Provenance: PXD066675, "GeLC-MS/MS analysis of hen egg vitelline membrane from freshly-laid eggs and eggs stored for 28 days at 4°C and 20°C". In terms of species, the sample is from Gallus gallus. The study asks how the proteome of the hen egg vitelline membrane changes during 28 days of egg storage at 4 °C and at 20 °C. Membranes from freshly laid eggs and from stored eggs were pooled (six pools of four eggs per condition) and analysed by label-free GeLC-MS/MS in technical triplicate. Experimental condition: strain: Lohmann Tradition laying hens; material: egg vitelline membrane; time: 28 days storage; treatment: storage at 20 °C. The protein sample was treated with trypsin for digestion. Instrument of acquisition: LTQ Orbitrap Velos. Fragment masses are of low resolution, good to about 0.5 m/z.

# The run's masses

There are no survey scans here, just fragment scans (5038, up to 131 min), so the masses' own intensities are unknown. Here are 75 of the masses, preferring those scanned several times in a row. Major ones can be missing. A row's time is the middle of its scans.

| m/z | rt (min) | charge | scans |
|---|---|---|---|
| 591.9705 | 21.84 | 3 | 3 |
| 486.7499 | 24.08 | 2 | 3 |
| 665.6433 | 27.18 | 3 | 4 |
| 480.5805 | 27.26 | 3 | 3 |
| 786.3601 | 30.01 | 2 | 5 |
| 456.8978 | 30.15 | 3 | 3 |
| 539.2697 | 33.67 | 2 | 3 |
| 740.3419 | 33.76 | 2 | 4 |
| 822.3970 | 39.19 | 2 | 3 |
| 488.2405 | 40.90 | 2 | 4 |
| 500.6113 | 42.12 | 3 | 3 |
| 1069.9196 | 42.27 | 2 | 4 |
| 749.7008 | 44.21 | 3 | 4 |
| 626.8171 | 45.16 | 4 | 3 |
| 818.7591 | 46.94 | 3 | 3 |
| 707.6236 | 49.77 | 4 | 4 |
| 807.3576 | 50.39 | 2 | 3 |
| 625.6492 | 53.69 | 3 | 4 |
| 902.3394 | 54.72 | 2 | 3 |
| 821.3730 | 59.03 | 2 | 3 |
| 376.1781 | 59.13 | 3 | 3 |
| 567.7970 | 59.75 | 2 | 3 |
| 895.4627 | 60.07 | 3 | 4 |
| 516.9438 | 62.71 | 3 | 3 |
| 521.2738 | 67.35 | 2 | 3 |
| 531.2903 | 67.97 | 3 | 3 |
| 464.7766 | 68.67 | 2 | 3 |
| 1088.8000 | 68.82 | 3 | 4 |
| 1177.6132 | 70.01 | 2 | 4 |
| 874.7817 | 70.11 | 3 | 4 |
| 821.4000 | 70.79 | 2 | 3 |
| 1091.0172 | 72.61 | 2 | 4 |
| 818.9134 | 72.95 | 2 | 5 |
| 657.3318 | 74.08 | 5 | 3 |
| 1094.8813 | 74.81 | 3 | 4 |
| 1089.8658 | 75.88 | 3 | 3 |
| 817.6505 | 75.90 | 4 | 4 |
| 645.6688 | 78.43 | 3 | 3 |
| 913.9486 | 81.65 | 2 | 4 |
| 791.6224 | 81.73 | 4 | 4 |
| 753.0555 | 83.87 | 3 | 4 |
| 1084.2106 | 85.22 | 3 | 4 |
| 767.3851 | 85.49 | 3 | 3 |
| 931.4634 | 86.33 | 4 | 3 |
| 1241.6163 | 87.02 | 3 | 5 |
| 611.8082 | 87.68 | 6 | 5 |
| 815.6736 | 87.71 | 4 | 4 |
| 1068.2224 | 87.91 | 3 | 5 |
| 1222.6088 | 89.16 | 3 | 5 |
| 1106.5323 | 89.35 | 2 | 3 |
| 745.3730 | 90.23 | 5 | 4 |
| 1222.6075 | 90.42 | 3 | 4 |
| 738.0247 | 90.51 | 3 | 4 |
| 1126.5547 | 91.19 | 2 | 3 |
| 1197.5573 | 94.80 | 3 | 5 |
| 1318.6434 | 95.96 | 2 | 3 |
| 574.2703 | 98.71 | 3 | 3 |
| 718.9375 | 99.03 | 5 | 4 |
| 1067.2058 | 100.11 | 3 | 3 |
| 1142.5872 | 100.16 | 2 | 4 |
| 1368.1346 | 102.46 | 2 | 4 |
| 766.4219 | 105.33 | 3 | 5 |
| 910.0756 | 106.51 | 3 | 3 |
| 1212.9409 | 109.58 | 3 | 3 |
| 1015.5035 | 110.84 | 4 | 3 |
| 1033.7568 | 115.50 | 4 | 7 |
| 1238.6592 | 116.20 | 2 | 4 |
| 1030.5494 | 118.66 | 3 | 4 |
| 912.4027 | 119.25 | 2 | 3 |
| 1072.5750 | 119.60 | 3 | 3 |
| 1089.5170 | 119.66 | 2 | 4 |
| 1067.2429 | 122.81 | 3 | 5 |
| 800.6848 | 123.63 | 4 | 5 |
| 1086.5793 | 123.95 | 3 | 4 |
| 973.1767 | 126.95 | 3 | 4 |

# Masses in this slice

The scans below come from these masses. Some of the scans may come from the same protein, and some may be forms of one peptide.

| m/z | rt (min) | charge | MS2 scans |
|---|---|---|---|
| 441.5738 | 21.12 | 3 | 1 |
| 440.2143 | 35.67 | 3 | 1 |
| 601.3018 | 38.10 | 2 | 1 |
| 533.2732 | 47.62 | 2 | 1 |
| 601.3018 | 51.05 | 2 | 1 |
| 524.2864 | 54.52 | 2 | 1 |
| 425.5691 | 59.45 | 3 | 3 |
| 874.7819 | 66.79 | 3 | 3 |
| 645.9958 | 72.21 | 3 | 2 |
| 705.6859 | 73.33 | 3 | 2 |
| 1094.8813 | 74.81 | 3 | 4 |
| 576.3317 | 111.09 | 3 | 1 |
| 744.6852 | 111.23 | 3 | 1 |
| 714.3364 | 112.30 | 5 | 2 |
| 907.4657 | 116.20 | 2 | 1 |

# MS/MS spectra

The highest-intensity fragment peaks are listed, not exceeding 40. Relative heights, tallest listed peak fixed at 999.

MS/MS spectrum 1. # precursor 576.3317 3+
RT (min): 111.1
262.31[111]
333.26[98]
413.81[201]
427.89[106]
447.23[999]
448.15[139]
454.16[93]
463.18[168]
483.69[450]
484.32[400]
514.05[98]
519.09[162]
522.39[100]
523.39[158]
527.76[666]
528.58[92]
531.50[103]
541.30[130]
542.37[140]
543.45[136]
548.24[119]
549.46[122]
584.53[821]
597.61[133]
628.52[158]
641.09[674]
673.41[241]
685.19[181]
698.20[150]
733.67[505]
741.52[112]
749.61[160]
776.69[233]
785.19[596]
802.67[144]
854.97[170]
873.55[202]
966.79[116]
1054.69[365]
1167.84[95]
Peptide call: SAAELRLLAELLNASR [0.99]
Ions assigned: y2 at 262.31; y3 at 333.26; y4 at 447.23; y6 at 673.41; y7 at 802.67; y8 at 873.55; y12^2 at 685.19; y13^2 at 749.61; y14^2 at 785.19; b7 at 741.52; b8^2 at 427.89; b9^2 at 463.18; b10 at 1054.69; b10^2 at 527.76; b11 at 1167.84; b11^2 at 584.53; b12^2 at 641.09; b13^2 at 698.20; b14^2 at 733.67; y5-H2O at 542.37; b10-H2O^2 at 519.09; b6 or y11^2 at 628.52; y4 isotope at 448.15

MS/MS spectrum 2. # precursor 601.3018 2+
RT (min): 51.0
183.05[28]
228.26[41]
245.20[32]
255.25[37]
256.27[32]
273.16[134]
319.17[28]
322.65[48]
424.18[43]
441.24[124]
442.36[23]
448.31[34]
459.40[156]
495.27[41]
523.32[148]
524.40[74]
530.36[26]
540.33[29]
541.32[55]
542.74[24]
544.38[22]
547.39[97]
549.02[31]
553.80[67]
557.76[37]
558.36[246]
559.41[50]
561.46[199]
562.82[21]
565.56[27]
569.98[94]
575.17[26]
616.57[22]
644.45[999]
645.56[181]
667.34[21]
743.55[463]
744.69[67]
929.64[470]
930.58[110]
Peptide call: [Carbamidomethyl]-NTWVPVEGSR [0.55] / something else [0.45]
Ions assigned: y3 at 319.17; y4 at 448.31; y5 at 547.39; y6 at 644.45; y7 at 743.55; y8 at 929.64; b2 at 273.16; b3 at 459.40; b4 at 558.36; b2-H2O at 255.25; b3-H2O at 441.24; b4-H2O at 540.33; b4-NH3 at 541.32; b4 isotope at 559.41; y6 isotope at 645.56; y7 isotope at 744.69; y8 isotope at 930.58

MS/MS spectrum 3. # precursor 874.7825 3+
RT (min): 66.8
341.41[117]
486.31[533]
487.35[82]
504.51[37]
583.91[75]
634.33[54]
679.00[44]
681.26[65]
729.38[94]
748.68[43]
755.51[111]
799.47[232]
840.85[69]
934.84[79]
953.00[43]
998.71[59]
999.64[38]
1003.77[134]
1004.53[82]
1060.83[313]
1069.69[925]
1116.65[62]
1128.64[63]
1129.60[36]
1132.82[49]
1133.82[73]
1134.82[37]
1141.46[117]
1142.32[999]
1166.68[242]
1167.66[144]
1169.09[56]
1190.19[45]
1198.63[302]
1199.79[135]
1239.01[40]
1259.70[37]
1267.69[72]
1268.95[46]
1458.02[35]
Peptide call: NLIYITC[Carbamidomethyl]HLKVTPADQGPDPQNK [0.99]
Ions assigned: y4 at 486.31; y7 at 755.51; y10 at 1069.69; y11 at 1166.68; y11^2 at 583.91; y12 at 1267.69; y12^2 at 634.33; y17^2 at 953.00; y18^2 at 1003.77; y20^2 at 1141.46; y21^3 at 799.47; b3 at 341.41; b4 at 504.51; b9 at 1128.64; b12^2 at 729.38; b16^2 at 934.84; y20-H2O^2 at 1132.82; y4 isotope at 487.35; b9 isotope at 1129.60; y11 isotope at 1167.66

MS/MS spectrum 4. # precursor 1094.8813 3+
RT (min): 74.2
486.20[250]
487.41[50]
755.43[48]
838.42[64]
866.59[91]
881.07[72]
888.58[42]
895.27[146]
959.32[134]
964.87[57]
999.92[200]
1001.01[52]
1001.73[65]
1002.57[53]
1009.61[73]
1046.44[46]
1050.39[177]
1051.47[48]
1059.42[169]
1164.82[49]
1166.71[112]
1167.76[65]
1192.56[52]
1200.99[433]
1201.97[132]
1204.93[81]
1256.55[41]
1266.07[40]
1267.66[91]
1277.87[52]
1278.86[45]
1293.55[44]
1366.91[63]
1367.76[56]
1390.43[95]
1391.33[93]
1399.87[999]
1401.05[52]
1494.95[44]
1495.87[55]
Against scan 3, this peptide measures about 660.30 Da heavier. Recurring here: that scan's y4, y7, y11 and y12. Shifted by that mass, divided by the ion's charge: that scan's b3 to 1001.73 (b9 here), b4 to 1164.82 (b10 here), b12^2 to 1059.42 (b18^2 here).
Peptide call: FAGDNRNLIYITC[Carbamidomethyl]HLKVTPADQGPDPQNK [0.90]
Ions assigned: y4 at 486.20; y7 at 755.43; y11 at 1166.71; y12 at 1267.66; y13 at 1366.91; y14 at 1494.95; b8 at 888.58; b9 at 1001.73; b10 at 1164.82; b11 at 1277.87; b14^2 at 838.42; b16^2 at 959.32; b18^2 at 1059.42; b21^2 at 1200.99; b23^2 at 1293.55; y8-NH3 at 866.59; b17-H2O^2 at 999.92; b18-H2O^2 at 1050.39; b15^2 or b24^3 at 895.27; b9 isotope at 1002.57; y11 isotope at 1167.76; b11 isotope at 1278.86; y13 isotope at 1367.76

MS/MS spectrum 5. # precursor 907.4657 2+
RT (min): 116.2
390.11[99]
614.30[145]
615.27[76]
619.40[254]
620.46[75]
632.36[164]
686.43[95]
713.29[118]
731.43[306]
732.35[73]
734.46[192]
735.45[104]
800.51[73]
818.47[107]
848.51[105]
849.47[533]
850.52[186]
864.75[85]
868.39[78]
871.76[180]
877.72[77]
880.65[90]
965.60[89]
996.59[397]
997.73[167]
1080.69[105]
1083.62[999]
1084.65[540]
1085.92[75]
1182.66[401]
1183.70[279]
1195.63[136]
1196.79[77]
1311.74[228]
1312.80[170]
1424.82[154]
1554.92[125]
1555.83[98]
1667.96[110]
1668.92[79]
Peptide call: EFILEVSFDDPYVLK [0.99]
Ions assigned: y5 at 619.40; y6 at 734.46; y7 at 849.47; y8 at 996.59; y9 at 1083.62; y10 at 1182.66; y11 at 1311.74; y12 at 1424.82; b3 at 390.11; b5 at 632.36; b6 at 731.43; b7 at 818.47; b8 at 965.60; b9 at 1080.69; b10 at 1195.63; b13 at 1554.92; b5-H2O at 614.30; b7-H2O at 800.51; y12^2 or b6-H2O at 713.29; b14 or y14-NH3 at 1667.96; b5-H2O isotope at 615.27; y5 isotope at 620.46; b6 isotope at 732.35; y6 isotope at 735.45; y7 isotope at 850.52; y8 isotope at 997.73; y9 isotope at 1084.65; y10 isotope at 1183.70; b10 isotope at 1196.79; y11 isotope at 1312.80; b13 isotope at 1555.83

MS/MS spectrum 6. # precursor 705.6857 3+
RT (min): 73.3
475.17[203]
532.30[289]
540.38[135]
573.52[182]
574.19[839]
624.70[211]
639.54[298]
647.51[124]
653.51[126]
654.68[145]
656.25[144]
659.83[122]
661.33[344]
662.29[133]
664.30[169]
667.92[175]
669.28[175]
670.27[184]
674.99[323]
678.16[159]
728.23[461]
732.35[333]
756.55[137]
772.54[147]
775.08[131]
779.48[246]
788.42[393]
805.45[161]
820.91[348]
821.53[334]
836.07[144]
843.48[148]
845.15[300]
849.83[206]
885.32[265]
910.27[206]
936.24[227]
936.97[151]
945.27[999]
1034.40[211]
Peptide call: LLAELLNASRGGDGSGEGADGR [0.99]
Ions assigned: y5 at 475.17; y7 at 661.33; y9 at 805.45; y12 at 1034.40; y14^2 at 639.54; y15^2 at 674.99; y17^2 at 788.42; y18^2 at 845.15; y20^2 at 945.27; b5 at 540.38; b6 at 653.51; b13^2 at 656.25; b15^2 at 728.23; b16^2 at 756.55; b17^2 at 820.91; b18^2 at 849.83; b19^2 at 885.32; y7 isotope at 662.29

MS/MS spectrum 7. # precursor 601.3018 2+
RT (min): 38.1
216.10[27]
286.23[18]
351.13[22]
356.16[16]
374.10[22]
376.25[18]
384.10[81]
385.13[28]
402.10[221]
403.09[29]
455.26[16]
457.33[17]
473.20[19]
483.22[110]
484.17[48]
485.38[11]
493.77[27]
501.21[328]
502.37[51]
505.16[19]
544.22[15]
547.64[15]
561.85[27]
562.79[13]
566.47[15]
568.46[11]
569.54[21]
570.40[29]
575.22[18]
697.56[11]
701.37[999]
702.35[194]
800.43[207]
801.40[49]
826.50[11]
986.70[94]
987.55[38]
Peptide call: no peptide assigned

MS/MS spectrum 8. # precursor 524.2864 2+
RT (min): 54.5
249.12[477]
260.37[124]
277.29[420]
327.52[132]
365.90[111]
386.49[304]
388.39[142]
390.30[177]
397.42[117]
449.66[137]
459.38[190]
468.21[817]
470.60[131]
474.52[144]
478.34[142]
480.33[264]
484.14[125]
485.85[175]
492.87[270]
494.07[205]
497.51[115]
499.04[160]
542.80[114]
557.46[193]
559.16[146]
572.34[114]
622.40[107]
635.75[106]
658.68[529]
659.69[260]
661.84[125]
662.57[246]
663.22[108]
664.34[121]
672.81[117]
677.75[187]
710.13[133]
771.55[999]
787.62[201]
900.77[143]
Peptide call: IYITC[Carbamidomethyl]HLK [0.75] / LYITC[Carbamidomethyl]HLK [0.25]
The sequence fits with Ile and with Leu.
Ions assigned for the first candidate: y2 at 260.37; y3 at 397.42; y4 at 557.46; y5 at 658.68; y6 at 771.55; y6^2 at 386.49; y7^2 at 468.21; b2 at 277.29; b3 at 390.30; a2 at 249.12; y5 isotope at 659.69

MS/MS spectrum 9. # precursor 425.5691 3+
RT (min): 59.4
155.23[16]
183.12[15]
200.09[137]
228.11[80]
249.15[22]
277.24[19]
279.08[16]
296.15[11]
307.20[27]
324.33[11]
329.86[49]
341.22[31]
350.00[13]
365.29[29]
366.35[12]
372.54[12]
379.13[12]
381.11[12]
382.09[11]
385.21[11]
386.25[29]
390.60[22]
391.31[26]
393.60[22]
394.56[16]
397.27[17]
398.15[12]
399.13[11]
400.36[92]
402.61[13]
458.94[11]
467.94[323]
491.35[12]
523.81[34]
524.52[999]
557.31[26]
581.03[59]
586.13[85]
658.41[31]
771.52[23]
Compared with scan 3, the neutral mass is about 1347.64 Da lighter. Recurring here: that scan's b3. Shifted by that mass, divided by the ion's charge: that scan's y18^2 to 329.86 (y5^2 here), y20^2 to 467.94 (y7^2 here).
Peptide call: NLIYITC[Carbamidomethyl]HLK [0.99]
Ions assigned: y4 at 557.31; y5 at 658.41; y5^2 at 329.86; y6 at 771.52; y6^2 at 386.25; y7^2 at 467.94; y8^2 at 524.52; y9^2 at 581.03; b2 at 228.11; b3 at 341.22; a2 at 200.09

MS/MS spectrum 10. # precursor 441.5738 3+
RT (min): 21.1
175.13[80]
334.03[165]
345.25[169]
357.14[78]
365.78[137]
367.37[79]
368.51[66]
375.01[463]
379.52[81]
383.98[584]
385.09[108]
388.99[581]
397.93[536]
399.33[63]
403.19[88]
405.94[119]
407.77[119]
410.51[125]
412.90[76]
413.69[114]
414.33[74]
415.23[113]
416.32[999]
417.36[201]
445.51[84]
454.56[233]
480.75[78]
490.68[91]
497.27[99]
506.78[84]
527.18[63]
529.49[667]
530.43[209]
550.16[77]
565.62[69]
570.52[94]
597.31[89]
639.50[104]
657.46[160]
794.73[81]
Peptide call: no confident match

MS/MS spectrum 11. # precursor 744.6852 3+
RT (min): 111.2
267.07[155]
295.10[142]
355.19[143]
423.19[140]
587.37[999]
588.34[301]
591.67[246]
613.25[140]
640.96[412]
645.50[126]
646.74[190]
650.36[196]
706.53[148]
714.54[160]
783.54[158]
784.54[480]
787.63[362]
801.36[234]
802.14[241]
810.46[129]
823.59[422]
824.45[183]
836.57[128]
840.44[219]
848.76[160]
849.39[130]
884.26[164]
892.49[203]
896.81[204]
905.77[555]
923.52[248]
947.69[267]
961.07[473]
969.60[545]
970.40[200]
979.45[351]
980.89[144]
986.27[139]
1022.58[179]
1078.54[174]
Peptide call: FFQLEINDPYTGPVPLDDK with an aluminium ion in place of three protons (+23.958 Da); the site is not settled [0.40] / something else [0.60]
Ions assigned: y5 at 587.37; y7 at 783.54; y8 at 840.44; y14^2 at 784.54; y15^2 at 848.76; y16^2 at 905.77; y17^2 at 969.60; b2 at 295.10; b3 at 423.19; b7 at 892.49; b10^2 at 646.74; b14^2 at 823.59; b17^2 at 986.27; a2 at 267.07; y5 isotope at 588.34

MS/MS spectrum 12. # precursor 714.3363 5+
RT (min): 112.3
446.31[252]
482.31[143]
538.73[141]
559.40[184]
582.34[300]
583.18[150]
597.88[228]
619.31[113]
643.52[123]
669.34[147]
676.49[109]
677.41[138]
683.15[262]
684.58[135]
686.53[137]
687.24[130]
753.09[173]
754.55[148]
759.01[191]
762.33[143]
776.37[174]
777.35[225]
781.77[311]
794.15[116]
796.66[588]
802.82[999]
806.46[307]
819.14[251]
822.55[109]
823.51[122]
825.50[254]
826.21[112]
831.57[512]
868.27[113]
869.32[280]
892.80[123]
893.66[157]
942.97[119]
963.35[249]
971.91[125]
Peptide call: LFVDSC[Carbamidomethyl]VAALSPDGDSSPHYAIIDFNGC[Carbamidomethyl]LVDGR [0.90]
Ions assigned: y4 at 446.31; y5 at 559.40; y7 at 776.37; y22^3 at 802.82; y23^3 at 831.57; b9 at 963.35; b11^2 at 582.34

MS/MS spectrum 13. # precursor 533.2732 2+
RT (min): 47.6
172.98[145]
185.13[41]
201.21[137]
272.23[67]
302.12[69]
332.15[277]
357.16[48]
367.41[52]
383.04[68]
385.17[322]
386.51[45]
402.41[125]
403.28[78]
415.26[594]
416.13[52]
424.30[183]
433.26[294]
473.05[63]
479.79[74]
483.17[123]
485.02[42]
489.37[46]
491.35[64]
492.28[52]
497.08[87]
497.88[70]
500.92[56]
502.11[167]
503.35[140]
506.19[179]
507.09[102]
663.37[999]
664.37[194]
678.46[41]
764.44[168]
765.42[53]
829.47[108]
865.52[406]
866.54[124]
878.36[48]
Peptide call: SITTPFM[Oxidation]PR [0.60] / SITTP[Oxidation]FMPR [0.10] / something else [0.30]
Positional isomers that this scan does not fully resolve.
Ions assigned for the first candidate: y2 at 272.23; y5 at 663.37; y5^2 at 332.15; y6 at 764.44; y7 at 865.52; y7^2 at 433.26; b2 at 201.21; b3 at 302.12; b4 at 403.28; y7-H2O^2 at 424.30; b4-H2O at 385.17; y5 isotope at 664.37; y6 isotope at 765.42; y7 isotope at 866.54

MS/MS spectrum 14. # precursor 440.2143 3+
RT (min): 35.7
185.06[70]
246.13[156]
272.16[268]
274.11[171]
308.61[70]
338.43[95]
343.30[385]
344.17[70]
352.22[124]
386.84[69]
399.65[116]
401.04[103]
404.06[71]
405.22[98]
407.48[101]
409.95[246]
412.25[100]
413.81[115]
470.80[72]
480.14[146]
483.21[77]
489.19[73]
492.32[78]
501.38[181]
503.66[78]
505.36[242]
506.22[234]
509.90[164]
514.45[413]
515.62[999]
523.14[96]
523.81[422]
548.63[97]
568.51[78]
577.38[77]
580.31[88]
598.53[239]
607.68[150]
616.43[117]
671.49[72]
Peptide call: SWRWSDGTAPR [0.99]
Ions assigned: y2 at 272.16; y3 at 343.30; y5 at 501.38; b2 at 274.11; b6^2 at 409.95; y9-H2O^2 at 514.45; b3-H2O at 412.25; a2 at 246.13; y7^2 or b5^2 at 352.22; y6 or b4 at 616.43

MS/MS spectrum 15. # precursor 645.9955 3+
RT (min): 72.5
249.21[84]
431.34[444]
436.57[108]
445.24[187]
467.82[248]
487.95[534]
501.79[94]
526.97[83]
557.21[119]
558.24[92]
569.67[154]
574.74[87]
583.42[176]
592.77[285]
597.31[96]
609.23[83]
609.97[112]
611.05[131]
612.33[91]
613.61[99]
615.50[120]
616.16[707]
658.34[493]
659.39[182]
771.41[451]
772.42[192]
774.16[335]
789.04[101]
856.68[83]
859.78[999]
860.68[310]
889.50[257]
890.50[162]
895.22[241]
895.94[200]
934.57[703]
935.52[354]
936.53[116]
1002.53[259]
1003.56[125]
Relative to scan 9, the neutral mass is about 661.28 Da heavier. Shared peaks include that scan's y4, y5, y6 and y7^2. Shifted by that mass: that scan's b2 to 889.50 (b8 here), b3 to 1002.53 (b9 here).
Peptide call: FAGDDRNLIYITC[Carbamidomethyl]HLK [0.90]
Ions assigned: y4 at 557.21; y5 at 658.34; y6 at 771.41; y7 at 934.57; y7^2 at 467.82; y14^2 at 859.78; y15^2 at 895.22; b8 at 889.50; b8^2 at 445.24; b9 at 1002.53; b9^2 at 501.79; b10^2 at 583.42; b15^2 at 895.94; y15^3 or b15^3 at 597.31; y5 isotope at 659.39; y6 isotope at 772.42; b8 isotope at 890.50; y7 isotope at 935.52; b9 isotope at 1003.56

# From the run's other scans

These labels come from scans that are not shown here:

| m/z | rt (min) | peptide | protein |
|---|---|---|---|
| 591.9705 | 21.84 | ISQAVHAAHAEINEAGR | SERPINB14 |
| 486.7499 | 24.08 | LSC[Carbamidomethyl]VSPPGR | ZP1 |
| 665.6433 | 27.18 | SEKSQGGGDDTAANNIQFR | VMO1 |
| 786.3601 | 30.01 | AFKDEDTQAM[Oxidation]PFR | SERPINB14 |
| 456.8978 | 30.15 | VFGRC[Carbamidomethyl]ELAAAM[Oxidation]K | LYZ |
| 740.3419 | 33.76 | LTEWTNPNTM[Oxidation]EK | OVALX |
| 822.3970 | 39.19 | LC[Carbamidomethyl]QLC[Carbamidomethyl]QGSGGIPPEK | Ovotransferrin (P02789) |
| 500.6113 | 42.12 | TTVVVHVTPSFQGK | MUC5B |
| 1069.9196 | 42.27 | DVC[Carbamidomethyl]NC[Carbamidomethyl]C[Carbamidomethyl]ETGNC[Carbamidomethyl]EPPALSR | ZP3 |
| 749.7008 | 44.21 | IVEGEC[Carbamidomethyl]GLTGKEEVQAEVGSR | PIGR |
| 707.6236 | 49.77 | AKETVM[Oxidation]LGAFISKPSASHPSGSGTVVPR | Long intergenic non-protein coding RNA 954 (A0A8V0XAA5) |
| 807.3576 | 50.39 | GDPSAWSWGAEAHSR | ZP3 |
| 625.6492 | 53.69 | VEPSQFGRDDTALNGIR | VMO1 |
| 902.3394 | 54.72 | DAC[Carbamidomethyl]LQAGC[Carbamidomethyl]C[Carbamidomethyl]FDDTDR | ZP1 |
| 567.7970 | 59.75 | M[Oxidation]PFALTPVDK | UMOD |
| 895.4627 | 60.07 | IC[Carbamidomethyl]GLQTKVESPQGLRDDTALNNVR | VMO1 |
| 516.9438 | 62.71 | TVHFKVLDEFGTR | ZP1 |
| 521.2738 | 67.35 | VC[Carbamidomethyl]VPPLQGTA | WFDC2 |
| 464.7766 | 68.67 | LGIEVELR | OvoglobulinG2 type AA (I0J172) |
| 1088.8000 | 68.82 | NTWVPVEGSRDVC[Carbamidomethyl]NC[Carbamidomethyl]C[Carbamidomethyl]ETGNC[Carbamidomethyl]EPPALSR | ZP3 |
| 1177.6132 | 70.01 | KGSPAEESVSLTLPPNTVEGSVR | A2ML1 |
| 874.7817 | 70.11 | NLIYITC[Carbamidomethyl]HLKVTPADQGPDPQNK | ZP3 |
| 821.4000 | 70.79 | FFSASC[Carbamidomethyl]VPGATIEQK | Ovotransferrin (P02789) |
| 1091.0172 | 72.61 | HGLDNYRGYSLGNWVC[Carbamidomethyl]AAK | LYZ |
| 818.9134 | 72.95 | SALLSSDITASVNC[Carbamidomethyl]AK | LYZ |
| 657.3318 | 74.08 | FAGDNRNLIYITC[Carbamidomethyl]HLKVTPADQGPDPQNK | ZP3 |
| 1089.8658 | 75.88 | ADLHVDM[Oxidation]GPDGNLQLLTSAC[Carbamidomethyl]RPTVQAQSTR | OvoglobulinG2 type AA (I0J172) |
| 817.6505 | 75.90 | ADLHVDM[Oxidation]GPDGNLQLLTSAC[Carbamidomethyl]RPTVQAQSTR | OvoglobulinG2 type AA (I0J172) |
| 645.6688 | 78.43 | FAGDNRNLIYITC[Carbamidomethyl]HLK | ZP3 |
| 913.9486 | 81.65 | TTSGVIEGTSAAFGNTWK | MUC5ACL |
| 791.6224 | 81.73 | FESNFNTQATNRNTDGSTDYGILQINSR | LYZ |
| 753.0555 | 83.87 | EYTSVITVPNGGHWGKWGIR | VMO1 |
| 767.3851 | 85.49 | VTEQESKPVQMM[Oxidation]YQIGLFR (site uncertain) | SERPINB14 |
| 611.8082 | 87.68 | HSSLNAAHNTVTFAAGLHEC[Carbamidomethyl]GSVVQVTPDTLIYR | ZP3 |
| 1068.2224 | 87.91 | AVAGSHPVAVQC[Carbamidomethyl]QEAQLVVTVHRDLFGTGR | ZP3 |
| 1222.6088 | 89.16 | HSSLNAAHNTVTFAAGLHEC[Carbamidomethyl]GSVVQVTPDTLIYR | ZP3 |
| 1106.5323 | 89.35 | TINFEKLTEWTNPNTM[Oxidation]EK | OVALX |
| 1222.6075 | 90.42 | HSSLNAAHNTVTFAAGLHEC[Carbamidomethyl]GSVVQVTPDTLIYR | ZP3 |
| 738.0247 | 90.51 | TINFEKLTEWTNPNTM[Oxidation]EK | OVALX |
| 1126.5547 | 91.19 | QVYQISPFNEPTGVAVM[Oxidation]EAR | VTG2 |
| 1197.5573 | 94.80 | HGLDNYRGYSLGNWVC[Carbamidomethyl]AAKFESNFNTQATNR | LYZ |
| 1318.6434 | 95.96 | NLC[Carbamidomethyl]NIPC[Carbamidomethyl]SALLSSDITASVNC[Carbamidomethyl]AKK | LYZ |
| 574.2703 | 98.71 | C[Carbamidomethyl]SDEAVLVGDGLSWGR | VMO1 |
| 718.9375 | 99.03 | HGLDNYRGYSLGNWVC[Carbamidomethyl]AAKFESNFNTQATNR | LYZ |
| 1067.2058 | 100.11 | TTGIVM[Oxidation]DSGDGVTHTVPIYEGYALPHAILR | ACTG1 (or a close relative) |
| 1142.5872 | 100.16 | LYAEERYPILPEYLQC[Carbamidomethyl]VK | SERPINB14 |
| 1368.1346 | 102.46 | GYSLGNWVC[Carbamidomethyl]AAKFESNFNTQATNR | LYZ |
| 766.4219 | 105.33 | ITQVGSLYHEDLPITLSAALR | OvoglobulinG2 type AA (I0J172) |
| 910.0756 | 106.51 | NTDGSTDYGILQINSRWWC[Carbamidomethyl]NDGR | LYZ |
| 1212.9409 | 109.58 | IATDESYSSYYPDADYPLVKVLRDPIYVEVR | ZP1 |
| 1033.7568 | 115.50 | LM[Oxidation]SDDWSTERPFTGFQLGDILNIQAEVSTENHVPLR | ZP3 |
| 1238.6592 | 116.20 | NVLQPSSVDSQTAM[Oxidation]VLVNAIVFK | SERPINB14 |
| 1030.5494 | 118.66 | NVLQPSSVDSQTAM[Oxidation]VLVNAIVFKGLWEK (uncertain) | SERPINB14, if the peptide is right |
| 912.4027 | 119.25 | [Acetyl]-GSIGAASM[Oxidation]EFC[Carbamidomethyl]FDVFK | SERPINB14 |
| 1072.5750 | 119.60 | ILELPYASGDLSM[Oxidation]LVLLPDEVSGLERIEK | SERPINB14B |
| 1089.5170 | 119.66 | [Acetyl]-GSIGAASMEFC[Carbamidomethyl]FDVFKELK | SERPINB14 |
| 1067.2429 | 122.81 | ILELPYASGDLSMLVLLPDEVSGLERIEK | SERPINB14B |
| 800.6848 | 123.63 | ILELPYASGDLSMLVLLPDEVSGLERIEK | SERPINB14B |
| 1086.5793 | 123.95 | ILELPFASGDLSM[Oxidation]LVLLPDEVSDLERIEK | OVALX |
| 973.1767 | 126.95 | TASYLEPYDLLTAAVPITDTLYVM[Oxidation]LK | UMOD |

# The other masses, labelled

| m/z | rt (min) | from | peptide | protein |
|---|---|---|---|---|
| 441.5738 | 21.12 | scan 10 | unknown | - |
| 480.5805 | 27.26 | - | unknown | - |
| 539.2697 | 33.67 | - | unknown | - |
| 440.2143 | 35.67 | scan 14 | SWRWSDGTAPR | Ovocleidin-17 (Q9PRS8) |
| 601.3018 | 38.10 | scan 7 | unknown | - |
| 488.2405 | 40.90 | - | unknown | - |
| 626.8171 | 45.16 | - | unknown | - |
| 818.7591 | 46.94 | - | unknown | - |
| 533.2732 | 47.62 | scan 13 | SITTPFM[Oxidation]PR (uncertain) | Long intergenic non-protein coding RNA 954 (A0A8V0XAA5), if the peptide is right |
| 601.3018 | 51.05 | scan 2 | [Carbamidomethyl]-NTWVPVEGSR (uncertain) | ZP3, if the peptide is right |
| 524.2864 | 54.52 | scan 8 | IYITC[Carbamidomethyl]HLK (I or L uncertain) | ZP3 |
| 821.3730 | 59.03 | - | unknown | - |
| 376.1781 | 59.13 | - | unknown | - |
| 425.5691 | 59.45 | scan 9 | NLIYITC[Carbamidomethyl]HLK | ZP3 |
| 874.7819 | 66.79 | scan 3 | NLIYITC[Carbamidomethyl]HLKVTPADQGPDPQNK | ZP3 |
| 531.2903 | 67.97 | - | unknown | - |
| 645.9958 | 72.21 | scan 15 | FAGDDRNLIYITC[Carbamidomethyl]HLK | ZP3 (or a close relative) |
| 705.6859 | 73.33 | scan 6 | LLAELLNASRGGDGSGEGADGR | Ovocleidin-17 (Q9PRS8) |
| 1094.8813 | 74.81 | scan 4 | FAGDNRNLIYITC[Carbamidomethyl]HLKVTPADQGPDPQNK | ZP3 |
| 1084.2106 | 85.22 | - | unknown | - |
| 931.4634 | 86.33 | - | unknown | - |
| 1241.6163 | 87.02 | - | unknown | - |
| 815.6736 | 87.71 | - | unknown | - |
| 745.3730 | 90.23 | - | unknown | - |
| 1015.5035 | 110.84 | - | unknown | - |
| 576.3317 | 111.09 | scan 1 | SAAELRLLAELLNASR | Ovocleidin-17 (Q9PRS8) |
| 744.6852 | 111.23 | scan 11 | FFQLEINDPYTGPVPLDDK with an aluminium ion in place of three protons (+23.958 Da); the site is not settled (only a guess) | Long intergenic non-protein coding RNA 954 (A0A8V0XAA5), if the peptide is right |
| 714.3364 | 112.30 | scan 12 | LFVDSC[Carbamidomethyl]VAALSPDGDSSPHYAIIDFNGC[Carbamidomethyl]LVDGR | ZP3 |
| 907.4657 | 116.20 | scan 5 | EFILEVSFDDPYVLK | Long intergenic non-protein coding RNA 954 (A0A8V0XAA5) |

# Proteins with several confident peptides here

- Scans 1, 6 and 14: 3 peptides of Ovocleidin-17 (Q9PRS8). These scans cover residues 47-74 and 87-97 of its 142 residues.
- Scans 3, 4, 8, 9, 12 and 15: 6 peptides of Zona pellucida sperm-binding protein 3 (ZP3, P79762). These scans cover residues 224-256 and 283-311 of its 437 residues. 1 of the peptides could also come from a close relative. Scan 2 may belong here too.